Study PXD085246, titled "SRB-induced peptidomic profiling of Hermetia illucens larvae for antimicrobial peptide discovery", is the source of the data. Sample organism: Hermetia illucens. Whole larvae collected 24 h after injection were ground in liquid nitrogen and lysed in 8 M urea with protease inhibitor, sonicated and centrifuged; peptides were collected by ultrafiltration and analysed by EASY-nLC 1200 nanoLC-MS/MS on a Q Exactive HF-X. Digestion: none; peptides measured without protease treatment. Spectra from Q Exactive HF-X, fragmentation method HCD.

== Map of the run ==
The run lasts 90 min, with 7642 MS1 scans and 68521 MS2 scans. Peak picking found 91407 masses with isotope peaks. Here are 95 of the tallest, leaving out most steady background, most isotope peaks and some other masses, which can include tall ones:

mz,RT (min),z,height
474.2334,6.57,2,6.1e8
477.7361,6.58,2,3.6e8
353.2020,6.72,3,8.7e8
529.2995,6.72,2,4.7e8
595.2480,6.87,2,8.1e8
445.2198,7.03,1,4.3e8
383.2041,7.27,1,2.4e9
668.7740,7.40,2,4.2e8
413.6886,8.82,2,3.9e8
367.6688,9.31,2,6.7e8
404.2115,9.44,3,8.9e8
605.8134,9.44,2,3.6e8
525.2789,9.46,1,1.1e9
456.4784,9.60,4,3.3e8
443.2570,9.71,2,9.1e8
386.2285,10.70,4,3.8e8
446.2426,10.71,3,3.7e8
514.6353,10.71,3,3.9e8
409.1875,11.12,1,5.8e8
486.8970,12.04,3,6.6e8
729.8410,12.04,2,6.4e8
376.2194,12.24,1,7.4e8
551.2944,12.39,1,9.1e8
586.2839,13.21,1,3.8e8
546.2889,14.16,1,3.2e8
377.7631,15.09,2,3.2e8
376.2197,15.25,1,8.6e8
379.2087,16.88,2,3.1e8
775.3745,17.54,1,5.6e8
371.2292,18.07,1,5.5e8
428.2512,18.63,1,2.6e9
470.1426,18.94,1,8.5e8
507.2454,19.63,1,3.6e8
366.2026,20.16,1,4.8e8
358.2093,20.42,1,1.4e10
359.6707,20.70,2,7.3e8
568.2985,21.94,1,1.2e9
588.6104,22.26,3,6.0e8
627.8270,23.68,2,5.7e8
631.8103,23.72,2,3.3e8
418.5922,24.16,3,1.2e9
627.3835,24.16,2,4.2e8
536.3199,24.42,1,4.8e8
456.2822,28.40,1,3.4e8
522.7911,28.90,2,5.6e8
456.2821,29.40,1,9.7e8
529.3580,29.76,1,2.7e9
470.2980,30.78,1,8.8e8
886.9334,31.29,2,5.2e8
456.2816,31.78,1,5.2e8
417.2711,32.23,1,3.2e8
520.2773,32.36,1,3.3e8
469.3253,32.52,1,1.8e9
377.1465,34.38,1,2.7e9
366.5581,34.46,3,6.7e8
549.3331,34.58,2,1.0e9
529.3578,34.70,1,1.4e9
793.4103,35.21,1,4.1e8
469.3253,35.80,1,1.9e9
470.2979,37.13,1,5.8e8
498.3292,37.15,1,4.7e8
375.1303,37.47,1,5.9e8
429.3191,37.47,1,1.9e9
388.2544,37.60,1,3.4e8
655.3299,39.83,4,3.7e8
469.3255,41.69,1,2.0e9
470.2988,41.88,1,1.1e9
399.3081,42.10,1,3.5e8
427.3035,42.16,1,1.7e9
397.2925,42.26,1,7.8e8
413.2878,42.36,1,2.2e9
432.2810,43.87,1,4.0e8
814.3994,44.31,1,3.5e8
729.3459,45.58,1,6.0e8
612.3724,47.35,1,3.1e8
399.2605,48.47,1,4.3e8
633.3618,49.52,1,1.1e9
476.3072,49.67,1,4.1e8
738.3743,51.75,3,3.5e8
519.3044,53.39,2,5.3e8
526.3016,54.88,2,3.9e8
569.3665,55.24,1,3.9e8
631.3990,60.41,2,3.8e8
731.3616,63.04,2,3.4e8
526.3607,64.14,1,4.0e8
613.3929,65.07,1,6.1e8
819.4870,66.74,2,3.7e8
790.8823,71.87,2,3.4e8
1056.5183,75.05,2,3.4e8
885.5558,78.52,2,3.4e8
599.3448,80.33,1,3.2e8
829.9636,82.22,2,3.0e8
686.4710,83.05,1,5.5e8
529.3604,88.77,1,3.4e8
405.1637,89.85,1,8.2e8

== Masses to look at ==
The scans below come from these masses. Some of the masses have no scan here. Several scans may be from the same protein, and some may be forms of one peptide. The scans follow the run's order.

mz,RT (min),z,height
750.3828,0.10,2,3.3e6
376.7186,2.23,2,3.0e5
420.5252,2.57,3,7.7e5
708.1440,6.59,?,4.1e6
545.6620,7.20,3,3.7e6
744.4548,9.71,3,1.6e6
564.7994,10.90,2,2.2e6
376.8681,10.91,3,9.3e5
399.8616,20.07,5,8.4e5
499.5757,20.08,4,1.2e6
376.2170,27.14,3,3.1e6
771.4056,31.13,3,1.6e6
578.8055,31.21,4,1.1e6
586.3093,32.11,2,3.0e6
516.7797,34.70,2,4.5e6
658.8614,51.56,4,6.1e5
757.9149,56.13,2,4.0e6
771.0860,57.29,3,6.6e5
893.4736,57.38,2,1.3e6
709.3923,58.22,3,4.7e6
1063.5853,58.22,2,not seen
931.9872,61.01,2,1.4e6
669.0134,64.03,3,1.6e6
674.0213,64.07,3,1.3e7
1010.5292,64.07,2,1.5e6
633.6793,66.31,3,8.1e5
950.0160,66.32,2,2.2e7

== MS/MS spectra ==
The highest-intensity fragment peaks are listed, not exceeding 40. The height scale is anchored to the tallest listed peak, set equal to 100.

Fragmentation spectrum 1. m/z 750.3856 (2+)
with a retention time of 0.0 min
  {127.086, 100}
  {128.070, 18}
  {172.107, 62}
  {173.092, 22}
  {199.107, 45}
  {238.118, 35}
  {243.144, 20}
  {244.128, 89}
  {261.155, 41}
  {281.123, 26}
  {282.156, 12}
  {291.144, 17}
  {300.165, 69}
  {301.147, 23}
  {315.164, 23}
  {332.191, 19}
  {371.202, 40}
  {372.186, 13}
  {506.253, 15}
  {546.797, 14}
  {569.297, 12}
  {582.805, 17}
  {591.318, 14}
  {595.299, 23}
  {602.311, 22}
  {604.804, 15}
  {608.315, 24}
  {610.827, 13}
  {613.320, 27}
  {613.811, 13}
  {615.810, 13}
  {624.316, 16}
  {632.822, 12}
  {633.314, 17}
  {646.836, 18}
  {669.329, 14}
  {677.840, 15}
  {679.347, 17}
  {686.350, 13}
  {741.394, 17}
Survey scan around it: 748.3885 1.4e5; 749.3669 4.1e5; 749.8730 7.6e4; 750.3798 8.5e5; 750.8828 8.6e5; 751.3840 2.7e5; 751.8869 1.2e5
Leading candidate: QFLGQNQLTHNSL (0.40) or something unlisted (0.60)
Peak annotations: 371.202 b3-H2O; 315.164 y3-H2O; 677.840 y12-NH3^2+; 686.350 y12^2+; 372.186 b3-NH3

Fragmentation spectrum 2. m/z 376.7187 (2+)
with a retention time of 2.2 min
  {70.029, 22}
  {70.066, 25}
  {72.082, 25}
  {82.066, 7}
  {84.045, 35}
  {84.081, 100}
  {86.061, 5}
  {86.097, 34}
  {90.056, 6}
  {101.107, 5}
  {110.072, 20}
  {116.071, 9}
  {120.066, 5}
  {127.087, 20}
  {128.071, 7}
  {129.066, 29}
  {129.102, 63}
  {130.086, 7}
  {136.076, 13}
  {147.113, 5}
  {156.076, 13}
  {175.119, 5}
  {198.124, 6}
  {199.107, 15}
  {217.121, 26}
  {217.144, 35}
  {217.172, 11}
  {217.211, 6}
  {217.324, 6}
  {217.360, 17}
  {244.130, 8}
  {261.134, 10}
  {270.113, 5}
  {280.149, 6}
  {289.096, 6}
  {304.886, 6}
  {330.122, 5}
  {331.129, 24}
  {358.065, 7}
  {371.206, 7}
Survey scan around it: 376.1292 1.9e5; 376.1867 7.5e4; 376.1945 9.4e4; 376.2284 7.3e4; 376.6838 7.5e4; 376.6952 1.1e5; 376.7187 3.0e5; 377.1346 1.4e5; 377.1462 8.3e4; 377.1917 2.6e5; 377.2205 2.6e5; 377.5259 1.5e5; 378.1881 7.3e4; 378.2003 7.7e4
Leading candidate: unassigned

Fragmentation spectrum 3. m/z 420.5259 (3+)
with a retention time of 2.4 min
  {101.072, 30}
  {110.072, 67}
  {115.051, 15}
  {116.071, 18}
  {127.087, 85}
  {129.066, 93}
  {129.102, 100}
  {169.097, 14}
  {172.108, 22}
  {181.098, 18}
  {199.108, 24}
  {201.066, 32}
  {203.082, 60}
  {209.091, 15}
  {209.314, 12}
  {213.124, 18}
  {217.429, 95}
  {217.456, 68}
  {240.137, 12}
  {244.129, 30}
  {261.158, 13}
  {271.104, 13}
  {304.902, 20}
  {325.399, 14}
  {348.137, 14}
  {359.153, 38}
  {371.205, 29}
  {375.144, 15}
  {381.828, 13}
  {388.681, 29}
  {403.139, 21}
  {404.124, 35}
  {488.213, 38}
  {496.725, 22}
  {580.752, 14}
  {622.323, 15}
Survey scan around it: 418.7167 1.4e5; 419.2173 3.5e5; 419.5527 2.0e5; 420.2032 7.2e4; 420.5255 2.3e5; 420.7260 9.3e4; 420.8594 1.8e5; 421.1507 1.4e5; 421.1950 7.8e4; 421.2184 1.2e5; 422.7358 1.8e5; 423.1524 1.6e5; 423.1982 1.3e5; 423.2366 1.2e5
Leading candidate: unassigned

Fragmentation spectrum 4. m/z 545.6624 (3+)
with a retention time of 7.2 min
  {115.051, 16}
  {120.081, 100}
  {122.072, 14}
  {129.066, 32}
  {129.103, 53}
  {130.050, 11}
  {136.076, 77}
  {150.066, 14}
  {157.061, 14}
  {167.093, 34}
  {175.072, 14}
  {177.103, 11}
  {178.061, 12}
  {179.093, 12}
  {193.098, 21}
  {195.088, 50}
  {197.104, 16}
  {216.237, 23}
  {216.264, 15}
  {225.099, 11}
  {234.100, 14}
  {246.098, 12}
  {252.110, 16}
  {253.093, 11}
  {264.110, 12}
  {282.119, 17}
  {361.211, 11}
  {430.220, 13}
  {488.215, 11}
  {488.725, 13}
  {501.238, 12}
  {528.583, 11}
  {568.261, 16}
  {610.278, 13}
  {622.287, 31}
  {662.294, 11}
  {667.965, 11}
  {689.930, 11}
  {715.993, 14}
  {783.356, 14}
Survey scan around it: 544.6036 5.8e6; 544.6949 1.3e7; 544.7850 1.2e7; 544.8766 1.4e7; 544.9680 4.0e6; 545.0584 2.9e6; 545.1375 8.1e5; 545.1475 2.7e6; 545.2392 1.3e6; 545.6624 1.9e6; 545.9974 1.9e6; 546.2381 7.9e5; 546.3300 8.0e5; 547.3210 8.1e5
Leading candidate: GAQKGHGLLKKKADAL (0.60) or something unlisted (0.40)
Peak annotations: 129.066 b2; 689.930 y13^2+

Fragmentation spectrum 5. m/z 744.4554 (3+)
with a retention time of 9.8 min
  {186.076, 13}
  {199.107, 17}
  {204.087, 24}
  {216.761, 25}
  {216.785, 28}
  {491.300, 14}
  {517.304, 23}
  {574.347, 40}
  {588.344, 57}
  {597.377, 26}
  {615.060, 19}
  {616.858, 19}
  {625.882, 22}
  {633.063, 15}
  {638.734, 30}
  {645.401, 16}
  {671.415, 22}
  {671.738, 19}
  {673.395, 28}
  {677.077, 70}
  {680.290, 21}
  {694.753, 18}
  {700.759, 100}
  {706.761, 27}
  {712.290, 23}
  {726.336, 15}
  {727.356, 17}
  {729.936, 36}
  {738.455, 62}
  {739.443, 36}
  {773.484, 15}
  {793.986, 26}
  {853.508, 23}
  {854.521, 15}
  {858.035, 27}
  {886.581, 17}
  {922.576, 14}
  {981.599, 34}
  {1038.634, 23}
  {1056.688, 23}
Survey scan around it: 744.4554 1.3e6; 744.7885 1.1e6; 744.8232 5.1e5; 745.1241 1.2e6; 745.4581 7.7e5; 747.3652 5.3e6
Leading candidate: KARLQGAQKGHGLLKKKADAL (0.99)
Peak annotations: 738.455 p-H2O^3+; 588.344 b11^2+; 729.936 b14^2+; 981.599 b9; 673.395 b13^2+; 858.035 b16^2+; 793.986 b15^2+; 597.377 b5; 1056.688 y10; 853.508 b8; 517.304 y5; 1038.634 b10; 625.882 y12^2+; 616.858 b12^2+; 886.581 y8; 645.401 y6; 773.484 y7; 491.300 b9^2+

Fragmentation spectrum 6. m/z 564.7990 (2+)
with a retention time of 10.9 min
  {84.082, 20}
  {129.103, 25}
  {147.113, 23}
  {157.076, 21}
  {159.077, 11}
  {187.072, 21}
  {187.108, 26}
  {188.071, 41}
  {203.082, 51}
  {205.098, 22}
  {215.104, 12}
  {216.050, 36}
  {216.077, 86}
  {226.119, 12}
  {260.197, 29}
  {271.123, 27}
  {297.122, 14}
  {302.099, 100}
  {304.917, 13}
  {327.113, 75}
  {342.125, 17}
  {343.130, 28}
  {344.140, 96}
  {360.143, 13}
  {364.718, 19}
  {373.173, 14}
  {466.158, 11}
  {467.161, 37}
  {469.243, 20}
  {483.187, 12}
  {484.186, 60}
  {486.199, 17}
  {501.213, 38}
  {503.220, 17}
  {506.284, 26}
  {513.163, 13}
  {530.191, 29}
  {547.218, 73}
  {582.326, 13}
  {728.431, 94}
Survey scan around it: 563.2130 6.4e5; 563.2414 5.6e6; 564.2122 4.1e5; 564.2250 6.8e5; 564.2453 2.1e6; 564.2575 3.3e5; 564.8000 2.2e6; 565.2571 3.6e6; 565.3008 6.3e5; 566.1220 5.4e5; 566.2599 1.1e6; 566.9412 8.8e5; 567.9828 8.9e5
Leading candidate: ADDVPQKDLK (0.85) or something unlisted (0.15)
Peak annotations: 302.099 b3; 728.431 y6; 260.197 y2; 129.103 y1-H2O; 147.113 y1; 187.072 b2; 84.082 K-NH3 immonium; 469.243 internal PQKD; 364.718 y6^2+; 582.326 internal PQKDL; 159.077 a2

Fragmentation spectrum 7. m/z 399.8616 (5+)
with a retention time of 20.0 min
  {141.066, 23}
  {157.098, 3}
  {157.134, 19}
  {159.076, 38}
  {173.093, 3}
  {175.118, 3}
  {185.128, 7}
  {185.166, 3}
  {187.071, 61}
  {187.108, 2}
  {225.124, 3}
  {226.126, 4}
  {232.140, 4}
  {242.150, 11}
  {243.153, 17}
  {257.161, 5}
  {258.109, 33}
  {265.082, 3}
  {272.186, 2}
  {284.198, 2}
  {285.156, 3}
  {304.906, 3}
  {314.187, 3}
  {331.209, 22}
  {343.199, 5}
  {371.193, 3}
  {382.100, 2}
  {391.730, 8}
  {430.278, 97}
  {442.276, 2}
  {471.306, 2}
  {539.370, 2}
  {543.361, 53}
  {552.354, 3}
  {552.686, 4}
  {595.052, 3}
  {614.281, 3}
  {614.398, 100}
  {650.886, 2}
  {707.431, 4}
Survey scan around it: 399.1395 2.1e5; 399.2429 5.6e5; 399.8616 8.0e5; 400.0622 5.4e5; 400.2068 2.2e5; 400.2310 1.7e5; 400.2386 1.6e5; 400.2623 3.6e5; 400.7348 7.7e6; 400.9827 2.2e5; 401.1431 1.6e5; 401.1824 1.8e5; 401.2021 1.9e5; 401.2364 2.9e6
Leading candidate: IVKLKLDKDRKKILER (0.90)
Peak annotations: 552.686 y13^3+ iso1; 707.431 y11^2+; 552.354 y13^3+; 595.052 y14^3+; 185.166 a2; 175.118 y1; 650.886 y10^2+

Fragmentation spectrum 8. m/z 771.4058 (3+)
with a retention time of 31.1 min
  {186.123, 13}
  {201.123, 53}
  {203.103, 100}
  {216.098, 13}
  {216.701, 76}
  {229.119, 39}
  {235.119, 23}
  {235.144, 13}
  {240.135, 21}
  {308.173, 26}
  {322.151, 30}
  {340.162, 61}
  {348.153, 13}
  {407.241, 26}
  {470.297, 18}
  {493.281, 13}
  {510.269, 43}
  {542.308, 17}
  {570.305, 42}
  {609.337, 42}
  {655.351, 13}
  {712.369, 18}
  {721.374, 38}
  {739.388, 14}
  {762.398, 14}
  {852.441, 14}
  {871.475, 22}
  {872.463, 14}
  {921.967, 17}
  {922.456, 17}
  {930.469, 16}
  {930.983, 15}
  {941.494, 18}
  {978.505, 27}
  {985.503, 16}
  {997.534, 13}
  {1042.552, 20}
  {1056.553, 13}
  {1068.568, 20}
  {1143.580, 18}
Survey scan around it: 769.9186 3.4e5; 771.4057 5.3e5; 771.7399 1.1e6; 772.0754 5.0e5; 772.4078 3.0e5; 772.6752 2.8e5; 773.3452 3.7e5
Leading candidate: VEKIQRENATGTNVYVGIHPS (0.99)
Peak annotations: 203.103 y2; 340.162 y3; 201.123 a2; 510.269 y5; 609.337 y6; 229.119 b2; 721.374 b13^2+; 322.151 y3-H2O; 978.505 y18^2+; 308.173 internal GIH; 407.241 internal VGIH; 235.119 internal HP; 871.475 y8; 1068.568 b9; 1042.552 y19^2+; 1143.580 y11; 712.369 b13-H2O^2+; 470.297 b4; 921.967 y17^2+; 985.503 y9; 762.398 b14-NH3^2+; 852.441 b15^2+; 997.534 b8; 216.098 internal TN; 655.351 b12-H2O^2+

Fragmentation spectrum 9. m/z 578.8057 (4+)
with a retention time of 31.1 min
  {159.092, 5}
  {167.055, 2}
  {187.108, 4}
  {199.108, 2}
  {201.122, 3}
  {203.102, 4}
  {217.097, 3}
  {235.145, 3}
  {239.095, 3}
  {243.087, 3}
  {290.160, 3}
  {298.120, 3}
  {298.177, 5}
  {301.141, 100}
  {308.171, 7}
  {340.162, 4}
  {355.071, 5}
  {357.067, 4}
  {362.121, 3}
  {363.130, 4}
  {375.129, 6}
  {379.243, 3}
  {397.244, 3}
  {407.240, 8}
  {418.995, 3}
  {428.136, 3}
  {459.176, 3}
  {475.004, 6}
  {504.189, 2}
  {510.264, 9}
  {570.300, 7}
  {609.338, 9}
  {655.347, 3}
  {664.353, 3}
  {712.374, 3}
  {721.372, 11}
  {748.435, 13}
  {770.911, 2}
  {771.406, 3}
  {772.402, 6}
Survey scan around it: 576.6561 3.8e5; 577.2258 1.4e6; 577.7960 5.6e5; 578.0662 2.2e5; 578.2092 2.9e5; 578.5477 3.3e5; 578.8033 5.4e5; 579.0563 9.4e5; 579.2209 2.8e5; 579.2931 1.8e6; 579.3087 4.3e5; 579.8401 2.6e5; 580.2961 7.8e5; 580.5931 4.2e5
The same neutral mass as scan 8, in a different charge state and at about the same time. Recurring here: scan 8's b13^2+, y2, y3, y5 and y6.
Leading candidate: VEKIQRENATGTNVYVGIHPS (0.90)
Peak annotations: 721.372 b13^2+; 510.264 y5; 609.338 y6; 407.240 internal VGIH; 308.171 internal GIH; 772.402 y7; 340.162 y3; 203.102 y2; 655.347 b12-H2O^2+; 712.374 b13-H2O^2+; 664.353 b12^2+; 771.406 p^3+; 201.122 a2; 770.911 b14^2+

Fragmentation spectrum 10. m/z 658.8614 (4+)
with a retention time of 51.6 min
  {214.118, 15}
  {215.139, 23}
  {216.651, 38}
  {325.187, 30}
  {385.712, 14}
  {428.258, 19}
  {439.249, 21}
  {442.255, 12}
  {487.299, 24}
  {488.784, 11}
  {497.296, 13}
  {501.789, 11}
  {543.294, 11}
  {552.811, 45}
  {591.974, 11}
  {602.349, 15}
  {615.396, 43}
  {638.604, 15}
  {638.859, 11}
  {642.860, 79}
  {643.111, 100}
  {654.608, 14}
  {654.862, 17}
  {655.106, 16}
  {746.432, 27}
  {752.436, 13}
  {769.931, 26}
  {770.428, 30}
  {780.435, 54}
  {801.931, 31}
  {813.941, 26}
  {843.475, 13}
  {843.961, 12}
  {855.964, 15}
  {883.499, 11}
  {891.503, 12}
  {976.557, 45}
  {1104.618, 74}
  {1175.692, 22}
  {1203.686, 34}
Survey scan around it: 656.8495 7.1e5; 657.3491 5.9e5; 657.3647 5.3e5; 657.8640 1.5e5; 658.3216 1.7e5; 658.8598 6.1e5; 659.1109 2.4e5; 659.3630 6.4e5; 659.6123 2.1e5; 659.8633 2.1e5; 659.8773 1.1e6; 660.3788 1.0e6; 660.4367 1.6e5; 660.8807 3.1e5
Leading candidate: [+42.0106]-SGKDRLAIFPSRGAQM[+15.9949]LMKARLQ (0.85) or something unlisted (0.15)
Peak annotations: 643.111 p-CH4SO^4+ iso1; 642.860 p-CH4SO^4+; 615.396 y5; 801.931 y14^2+; 770.428 y14-CH4SO^2+ iso1; 746.432 y6; 813.941 b15^2+; 769.931 y14-CH4SO^2+; 487.299 y4; 654.862 p-NH3^4+ iso1; 654.608 p-NH3^4+; 385.712 b7^2+; 442.255 b8^2+; 883.499 b8; 591.974 b16^3+

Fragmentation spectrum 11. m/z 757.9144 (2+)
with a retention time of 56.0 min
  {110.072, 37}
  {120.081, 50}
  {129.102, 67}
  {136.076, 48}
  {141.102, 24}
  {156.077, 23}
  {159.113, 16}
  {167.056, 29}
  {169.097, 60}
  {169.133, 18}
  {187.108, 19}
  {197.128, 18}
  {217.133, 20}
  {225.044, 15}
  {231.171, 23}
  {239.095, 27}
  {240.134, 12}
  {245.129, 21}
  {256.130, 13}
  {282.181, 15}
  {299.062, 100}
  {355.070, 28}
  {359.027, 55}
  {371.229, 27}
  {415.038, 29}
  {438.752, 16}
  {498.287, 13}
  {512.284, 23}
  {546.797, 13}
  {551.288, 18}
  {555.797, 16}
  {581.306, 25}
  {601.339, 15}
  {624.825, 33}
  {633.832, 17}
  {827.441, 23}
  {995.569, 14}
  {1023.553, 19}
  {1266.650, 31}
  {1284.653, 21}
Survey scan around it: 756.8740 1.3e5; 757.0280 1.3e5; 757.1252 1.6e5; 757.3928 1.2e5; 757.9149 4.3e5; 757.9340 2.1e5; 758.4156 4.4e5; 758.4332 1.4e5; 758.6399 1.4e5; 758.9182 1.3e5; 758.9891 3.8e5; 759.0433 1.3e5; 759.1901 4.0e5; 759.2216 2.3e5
Leading candidate: FPVTRPEPVSSSVL (0.90)
Peak annotations: 120.081 F immonium; 1266.650 b12-H2O; 512.284 b9^2+; 231.171 y2; 827.441 b7; 1284.653 b12; 245.129 b2; 217.133 a2; 1023.553 b9; 633.832 b12-H2O^2+; 555.797 b10^2+; 601.339 b5; 995.569 a9; 546.797 b10-H2O^2+

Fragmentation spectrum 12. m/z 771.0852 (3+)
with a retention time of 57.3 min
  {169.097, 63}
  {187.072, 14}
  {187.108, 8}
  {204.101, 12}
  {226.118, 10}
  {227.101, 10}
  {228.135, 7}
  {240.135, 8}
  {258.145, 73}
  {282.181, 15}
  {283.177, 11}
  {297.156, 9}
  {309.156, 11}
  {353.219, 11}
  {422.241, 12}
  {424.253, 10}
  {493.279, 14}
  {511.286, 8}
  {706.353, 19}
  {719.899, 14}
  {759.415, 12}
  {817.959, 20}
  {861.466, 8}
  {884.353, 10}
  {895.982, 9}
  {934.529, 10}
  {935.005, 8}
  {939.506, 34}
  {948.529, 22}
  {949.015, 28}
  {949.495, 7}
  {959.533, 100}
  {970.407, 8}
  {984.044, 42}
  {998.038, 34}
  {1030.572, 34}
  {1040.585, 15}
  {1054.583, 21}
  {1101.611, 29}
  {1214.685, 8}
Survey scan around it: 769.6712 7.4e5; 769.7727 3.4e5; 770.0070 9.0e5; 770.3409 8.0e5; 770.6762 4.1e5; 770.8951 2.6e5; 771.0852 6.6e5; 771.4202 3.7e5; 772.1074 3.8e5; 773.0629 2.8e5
Leading candidate: ARSVTPFPVTRPEPVSSSVLNA (0.90)
Peak annotations: 998.038 b19^2+; 939.506 b18-H2O^2+; 1054.583 b20^2+; 817.959 b15^2+; 187.072 y2-NH3; 719.899 b13^2+; 759.415 b7; 204.101 y2; 895.982 b17-H2O^2+; 861.466 b16^2+; 949.495 y18^2+

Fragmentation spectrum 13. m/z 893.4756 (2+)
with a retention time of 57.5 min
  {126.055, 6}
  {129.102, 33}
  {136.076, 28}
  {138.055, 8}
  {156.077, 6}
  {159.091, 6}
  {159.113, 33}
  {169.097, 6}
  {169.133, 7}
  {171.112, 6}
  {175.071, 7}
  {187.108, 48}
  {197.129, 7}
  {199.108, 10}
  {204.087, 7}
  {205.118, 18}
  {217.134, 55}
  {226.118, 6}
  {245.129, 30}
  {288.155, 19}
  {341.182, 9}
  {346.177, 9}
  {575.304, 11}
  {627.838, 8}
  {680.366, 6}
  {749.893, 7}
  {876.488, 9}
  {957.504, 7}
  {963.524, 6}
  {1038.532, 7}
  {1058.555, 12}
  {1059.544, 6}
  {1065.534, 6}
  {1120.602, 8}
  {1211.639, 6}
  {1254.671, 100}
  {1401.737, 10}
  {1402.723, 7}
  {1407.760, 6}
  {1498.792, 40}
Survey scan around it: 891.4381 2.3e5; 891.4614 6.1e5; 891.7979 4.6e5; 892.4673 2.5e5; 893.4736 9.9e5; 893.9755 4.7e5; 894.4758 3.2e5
Leading candidate: SVTPFPVTRPEPVSSSV (0.99)
Peak annotations: 1254.671 y12; 217.134 internal PF-CO; 187.108 b2; 1498.792 y14; 159.113 a2; 245.129 internal PF; 288.155 b3; 205.118 y2; 1058.555 y10; 575.304 y6; 1401.737 y13; 199.108 internal TP; 346.177 internal TPF; 627.838 y12^2+; 197.129 internal PV; 749.893 y14^2+; 169.133 internal PV-CO; 175.071 internal SS; 957.504 y9; 1211.639 b11; 169.097 b2-H2O; 171.112 internal TP-CO; 1407.760 b13

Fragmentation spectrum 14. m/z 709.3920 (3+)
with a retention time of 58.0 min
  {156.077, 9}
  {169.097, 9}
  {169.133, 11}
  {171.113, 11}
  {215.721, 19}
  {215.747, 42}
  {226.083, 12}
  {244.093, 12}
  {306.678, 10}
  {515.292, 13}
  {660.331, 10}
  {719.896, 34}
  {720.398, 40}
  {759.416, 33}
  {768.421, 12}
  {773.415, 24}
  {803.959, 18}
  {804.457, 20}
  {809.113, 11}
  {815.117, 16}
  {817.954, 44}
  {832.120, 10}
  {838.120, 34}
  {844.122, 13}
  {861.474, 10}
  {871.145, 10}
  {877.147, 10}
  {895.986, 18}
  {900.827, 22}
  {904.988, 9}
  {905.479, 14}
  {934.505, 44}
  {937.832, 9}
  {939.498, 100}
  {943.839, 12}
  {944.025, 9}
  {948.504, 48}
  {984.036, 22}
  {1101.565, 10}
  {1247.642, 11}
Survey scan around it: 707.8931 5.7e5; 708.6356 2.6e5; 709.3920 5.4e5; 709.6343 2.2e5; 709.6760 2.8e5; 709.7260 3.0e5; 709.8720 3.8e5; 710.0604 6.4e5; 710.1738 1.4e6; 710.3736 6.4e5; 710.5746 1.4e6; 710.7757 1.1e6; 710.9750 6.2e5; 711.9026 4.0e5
Relative to scan 12, the neutral mass is about 185.08 Da lighter. Recurring here: that scan's b7, b13^2+, b15^2+ and b16^2+.
Leading candidate: ARSVTPFPVTRPEPVSSSVL (0.90)
Peak annotations: 939.498 b18-H2O^2+; 948.504 b18^2+; 817.954 b15^2+; 720.398 b13^2+ iso1; 719.896 b13^2+; 759.416 b7; 895.986 b17-H2O^2+; 515.292 b5; 768.421 b14^2+; 861.474 b16^2+; 306.678 b6^2+; 904.988 b17^2+

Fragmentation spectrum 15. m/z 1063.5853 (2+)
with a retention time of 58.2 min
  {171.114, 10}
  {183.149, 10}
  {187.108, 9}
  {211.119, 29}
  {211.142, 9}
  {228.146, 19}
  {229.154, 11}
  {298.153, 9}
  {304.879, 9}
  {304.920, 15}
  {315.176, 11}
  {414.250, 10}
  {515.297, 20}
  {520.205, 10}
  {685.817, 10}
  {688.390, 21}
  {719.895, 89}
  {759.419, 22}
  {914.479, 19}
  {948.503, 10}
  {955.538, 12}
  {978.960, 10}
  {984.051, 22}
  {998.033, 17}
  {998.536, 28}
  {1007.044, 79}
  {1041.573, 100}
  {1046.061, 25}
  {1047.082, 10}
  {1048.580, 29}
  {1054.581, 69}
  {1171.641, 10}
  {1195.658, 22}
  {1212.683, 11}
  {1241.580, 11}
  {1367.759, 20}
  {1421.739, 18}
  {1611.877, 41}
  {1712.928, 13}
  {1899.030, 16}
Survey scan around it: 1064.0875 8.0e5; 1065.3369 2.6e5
Same neutral mass as scan 14, at another charge and at about the same time. Shared peaks include that scan's b5, b7, b13^2+ and b18^2+.
Leading candidate: ARSVTPFPVTRPEPVSSSVL (0.99)
Peak annotations: 719.895 b13^2+; 1054.581 p-H2O^2+; 1611.877 y15; 211.119 b2-NH3; 998.536 b19^2+ iso1; 1195.658 b11-NH3; 759.419 b7; 688.390 y7; 1367.759 y13; 515.297 b5; 914.479 y9; 228.146 b2; 1421.739 b13-NH3; 998.033 b19^2+; 1899.030 y18; 1712.928 y16; 955.538 b9; 1212.683 b11; 315.176 b3; 1171.641 y11; 414.250 b4; 948.503 b18^2+; 298.153 b3-NH3; 187.108 internal SV

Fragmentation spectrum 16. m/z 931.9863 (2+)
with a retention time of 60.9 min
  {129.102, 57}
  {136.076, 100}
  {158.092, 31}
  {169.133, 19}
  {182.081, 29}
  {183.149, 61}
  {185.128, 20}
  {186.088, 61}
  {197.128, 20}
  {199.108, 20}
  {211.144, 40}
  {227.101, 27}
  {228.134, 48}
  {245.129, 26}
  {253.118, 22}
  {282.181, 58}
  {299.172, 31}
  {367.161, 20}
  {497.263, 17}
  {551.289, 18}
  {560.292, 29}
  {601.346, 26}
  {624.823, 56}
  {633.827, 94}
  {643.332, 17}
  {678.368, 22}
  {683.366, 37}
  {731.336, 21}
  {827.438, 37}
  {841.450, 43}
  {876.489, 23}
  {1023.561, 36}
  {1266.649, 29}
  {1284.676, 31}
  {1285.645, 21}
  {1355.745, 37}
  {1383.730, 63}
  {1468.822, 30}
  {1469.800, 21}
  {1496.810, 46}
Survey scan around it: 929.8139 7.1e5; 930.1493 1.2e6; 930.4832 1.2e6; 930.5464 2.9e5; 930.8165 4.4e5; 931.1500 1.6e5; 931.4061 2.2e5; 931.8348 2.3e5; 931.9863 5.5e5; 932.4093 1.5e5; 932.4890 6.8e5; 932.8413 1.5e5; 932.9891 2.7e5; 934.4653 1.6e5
Against scan 11, this peptide measures about 348.14 Da heavier. The peaks in common include that scan's b2, b5, b7 and b9.
Leading candidate: FPVTRPEPVSSSVLNAY (0.99)
Peak annotations: 136.076 Y immonium; 633.827 b12-H2O^2+; 1383.730 b13; 186.088 internal NA; 228.134 internal LN; 1496.810 b14; 841.450 b16^2+; 827.438 b7; 683.366 b13-H2O^2+; 1023.561 b9; 158.092 internal NA-CO; 299.172 internal LNA; 1468.822 a14; 182.081 y1; 1266.649 b12-H2O; 227.101 internal PE; 601.346 b5; 245.129 b2; 253.118 y2; 197.128 internal PV; 199.108 internal PE-CO; 367.161 y3; 169.133 internal PV-CO

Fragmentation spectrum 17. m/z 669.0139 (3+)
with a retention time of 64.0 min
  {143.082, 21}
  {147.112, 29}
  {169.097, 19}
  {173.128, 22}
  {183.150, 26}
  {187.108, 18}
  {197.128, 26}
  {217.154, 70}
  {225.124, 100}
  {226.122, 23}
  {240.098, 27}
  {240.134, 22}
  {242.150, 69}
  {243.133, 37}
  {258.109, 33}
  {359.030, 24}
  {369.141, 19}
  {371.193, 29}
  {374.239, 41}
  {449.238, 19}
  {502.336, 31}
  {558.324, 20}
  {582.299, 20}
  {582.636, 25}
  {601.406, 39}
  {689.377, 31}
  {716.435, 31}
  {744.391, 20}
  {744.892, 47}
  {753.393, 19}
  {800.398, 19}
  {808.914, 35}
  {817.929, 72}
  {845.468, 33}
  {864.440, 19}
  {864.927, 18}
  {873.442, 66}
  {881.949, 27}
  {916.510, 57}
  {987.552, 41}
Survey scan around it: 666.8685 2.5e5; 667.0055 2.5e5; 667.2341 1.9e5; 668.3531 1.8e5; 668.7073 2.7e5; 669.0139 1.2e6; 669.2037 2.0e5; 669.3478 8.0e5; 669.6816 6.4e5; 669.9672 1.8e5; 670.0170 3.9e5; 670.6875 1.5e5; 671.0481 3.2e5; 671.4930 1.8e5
Leading candidate: [+42.0106]-SLQEQFDKAAEDVKNLK (0.99)
Peak annotations: 225.124 b2-H2O; 817.929 y14^2+; 242.150 internal LQ; 873.442 y15-NH3^2+; 916.510 y8; 744.892 y13-NH3^2+; 987.552 y9; 374.239 y3; 601.406 y5; 243.133 b2; 808.914 y14-H2O^2+; 845.468 y7; 258.109 internal QE; 689.377 y12^2+; 716.435 y6; 502.336 y4; 371.193 b3; 147.112 y1; 881.949 y15^2+; 240.098 internal QE-H2O; 143.082 internal AA; 744.391 y13-H2O^2+; 558.324 y10^2+; 753.393 y13^2+

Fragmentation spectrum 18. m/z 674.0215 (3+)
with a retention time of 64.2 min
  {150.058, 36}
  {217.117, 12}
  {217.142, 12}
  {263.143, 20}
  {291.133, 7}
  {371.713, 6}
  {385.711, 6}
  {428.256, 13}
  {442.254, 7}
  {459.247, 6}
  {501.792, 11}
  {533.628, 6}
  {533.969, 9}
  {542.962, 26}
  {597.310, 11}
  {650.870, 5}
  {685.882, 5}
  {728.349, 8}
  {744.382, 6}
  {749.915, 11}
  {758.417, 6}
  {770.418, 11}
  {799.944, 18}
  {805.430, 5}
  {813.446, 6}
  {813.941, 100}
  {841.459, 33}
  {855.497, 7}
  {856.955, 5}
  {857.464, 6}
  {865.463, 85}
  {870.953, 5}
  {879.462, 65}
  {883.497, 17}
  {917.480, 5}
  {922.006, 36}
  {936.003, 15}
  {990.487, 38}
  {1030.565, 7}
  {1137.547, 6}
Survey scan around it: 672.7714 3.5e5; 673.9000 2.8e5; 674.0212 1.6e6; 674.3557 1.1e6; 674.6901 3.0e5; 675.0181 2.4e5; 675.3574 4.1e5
Relative to scan 10, this peptide measures about 612.37 Da lighter. The peaks in common include that scan's b7^2+, b8, b8^2+ and b15^2+.
Leading candidate: [+42.0106]-SGKDRLAIFPSRGAQMLM (0.99)
Peak annotations: 813.941 b15^2+; 879.462 b16^2+; 990.487 y9; 150.058 y1; 263.143 y2; 883.497 b8; 936.003 b17^2+; 770.418 b7; 597.310 internal PSRGAQ; 749.915 b14^2+; 1030.565 b9; 442.254 b8^2+; 385.711 b7^2+; 1137.547 y10; 685.882 b12^2+; 805.430 b15-NH3^2+; 870.953 b16-NH3^2+

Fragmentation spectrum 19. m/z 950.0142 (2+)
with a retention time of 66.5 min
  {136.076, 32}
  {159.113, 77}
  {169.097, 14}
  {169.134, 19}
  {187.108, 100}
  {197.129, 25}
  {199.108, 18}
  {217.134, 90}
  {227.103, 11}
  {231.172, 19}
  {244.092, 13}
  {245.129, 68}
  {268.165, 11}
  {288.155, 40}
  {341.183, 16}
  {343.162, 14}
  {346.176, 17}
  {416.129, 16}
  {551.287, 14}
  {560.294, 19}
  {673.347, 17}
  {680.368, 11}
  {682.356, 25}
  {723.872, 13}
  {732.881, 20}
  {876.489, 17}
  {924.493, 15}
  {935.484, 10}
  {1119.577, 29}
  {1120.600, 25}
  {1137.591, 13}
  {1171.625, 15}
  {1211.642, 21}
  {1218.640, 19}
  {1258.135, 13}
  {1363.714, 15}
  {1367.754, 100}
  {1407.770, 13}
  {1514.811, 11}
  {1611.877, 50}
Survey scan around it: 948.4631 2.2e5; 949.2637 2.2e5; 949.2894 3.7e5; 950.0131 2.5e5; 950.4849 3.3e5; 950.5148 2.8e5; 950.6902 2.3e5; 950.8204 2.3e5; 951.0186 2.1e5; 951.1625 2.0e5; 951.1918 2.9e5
Relative to scan 13, this peptide measures about 113.08 Da heavier. The peaks in common include scan 13's b2, b3, b11 and b13. Shifted by that mass: scan 13's y10 to 1171.625 (y11 here), y12 to 1367.754 (y13 here), y13 to 1514.811 (y14 here), y14 to 1611.877 (y15 here).
Leading candidate: SVTPFPVTRPEPVSSSVL (0.90)
Peak annotations: 187.108 b2; 1367.754 y13; 217.134 internal PF-CO; 159.113 a2; 245.129 internal PF; 1611.877 y15; 288.155 b3; 197.129 internal PV; 1211.642 b11; 231.172 y2; 169.134 internal PV-CO; 199.108 internal TP; 346.176 internal TPF; 1171.625 y11; 169.097 b2-H2O; 1407.770 b13; 1514.811 y14; 680.368 internal PVTRPE; 227.103 internal PE

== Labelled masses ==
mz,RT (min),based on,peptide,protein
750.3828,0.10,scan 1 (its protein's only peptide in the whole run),QFLGQNQLTHNSL (only a guess),"SH2 domain-containing protein (A0A7R8UYH4), if the peptide is right (rests on one peptide)"
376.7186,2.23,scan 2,no label,-
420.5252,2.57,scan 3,no label,-
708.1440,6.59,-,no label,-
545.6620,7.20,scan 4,GAQKGHGLLKKKADAL (uncertain),"V-type proton ATPase subunit D (A0A7R8UVT1), if the peptide is right"
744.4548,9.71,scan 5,KARLQGAQKGHGLLKKKADAL,V-type proton ATPase subunit D (A0A7R8UVT1)
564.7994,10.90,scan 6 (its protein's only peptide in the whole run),ADDVPQKDLK,Uncharacterized protein (A0A7R8UDW0) (rests on one peptide)
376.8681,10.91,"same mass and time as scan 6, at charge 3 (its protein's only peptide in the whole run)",ADDVPQKDLK,Uncharacterized protein (A0A7R8UDW0) (rests on one peptide)
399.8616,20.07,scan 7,IVKLKLDKDRKKILER,KOW domain-containing protein (A0A7R8UHP2)
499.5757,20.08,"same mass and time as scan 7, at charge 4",IVKLKLDKDRKKILER,KOW domain-containing protein (A0A7R8UHP2)
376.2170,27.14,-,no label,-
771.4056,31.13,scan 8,VEKIQRENATGTNVYVGIHPS,KOW domain-containing protein (A0A7R8UHP2)
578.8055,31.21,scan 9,VEKIQRENATGTNVYVGIHPS,KOW domain-containing protein (A0A7R8UHP2)
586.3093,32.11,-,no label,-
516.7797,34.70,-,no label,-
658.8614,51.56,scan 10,[+42.0106]-SGKDRLAIFPSRGAQM[+15.9949]LMKARLQ,V-type proton ATPase subunit D (A0A7R8UVT1)
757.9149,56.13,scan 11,FPVTRPEPVSSSVL,Uncharacterized protein (A0A7R8YYK9)
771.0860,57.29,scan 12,ARSVTPFPVTRPEPVSSSVLNA,Uncharacterized protein (A0A7R8YYK9)
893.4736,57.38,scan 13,SVTPFPVTRPEPVSSSV,Uncharacterized protein (A0A7R8YYK9)
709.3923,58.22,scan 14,ARSVTPFPVTRPEPVSSSVL,Uncharacterized protein (A0A7R8YYK9)
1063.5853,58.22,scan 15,ARSVTPFPVTRPEPVSSSVL,Uncharacterized protein (A0A7R8YYK9)
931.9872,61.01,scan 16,FPVTRPEPVSSSVLNAY,Uncharacterized protein (A0A7R8YYK9)
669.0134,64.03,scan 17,[+42.0106]-SLQEQFDKAAEDVKNLK,ACB domain-containing protein (A0A7R8V3Y7)
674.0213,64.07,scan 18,[+42.0106]-SGKDRLAIFPSRGAQMLM,V-type proton ATPase subunit D (A0A7R8UVT1)
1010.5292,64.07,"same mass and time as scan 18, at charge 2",[+42.0106]-SGKDRLAIFPSRGAQMLM,V-type proton ATPase subunit D (A0A7R8UVT1)
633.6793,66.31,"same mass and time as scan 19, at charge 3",SVTPFPVTRPEPVSSSVL,Uncharacterized protein (A0A7R8YYK9)
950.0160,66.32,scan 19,SVTPFPVTRPEPVSSSVL,Uncharacterized protein (A0A7R8YYK9)

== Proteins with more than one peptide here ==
- Scans 5, 10 and 18: 3 peptides of V-type proton ATPase subunit D (HERILL_LOCUS9556, A0A7R8UVT1). These scans cover residues 2-40 of its 246 residues. Scan 4 may belong here too.
- Scans 7, 8 and 9: 2 peptides of KOW domain-containing protein (HERILL_LOCUS4213, A0A7R8UHP2). These scans cover residues 82-102 and 106-121 of its 151 residues.
- Scans 11, 12, 13, 14, 15, 16 and 19: 6 peptides of Uncharacterized protein (HERILL_LOCUS12711, A0A7R8YYK9). These scans cover residues 320-342 of its 754 residues.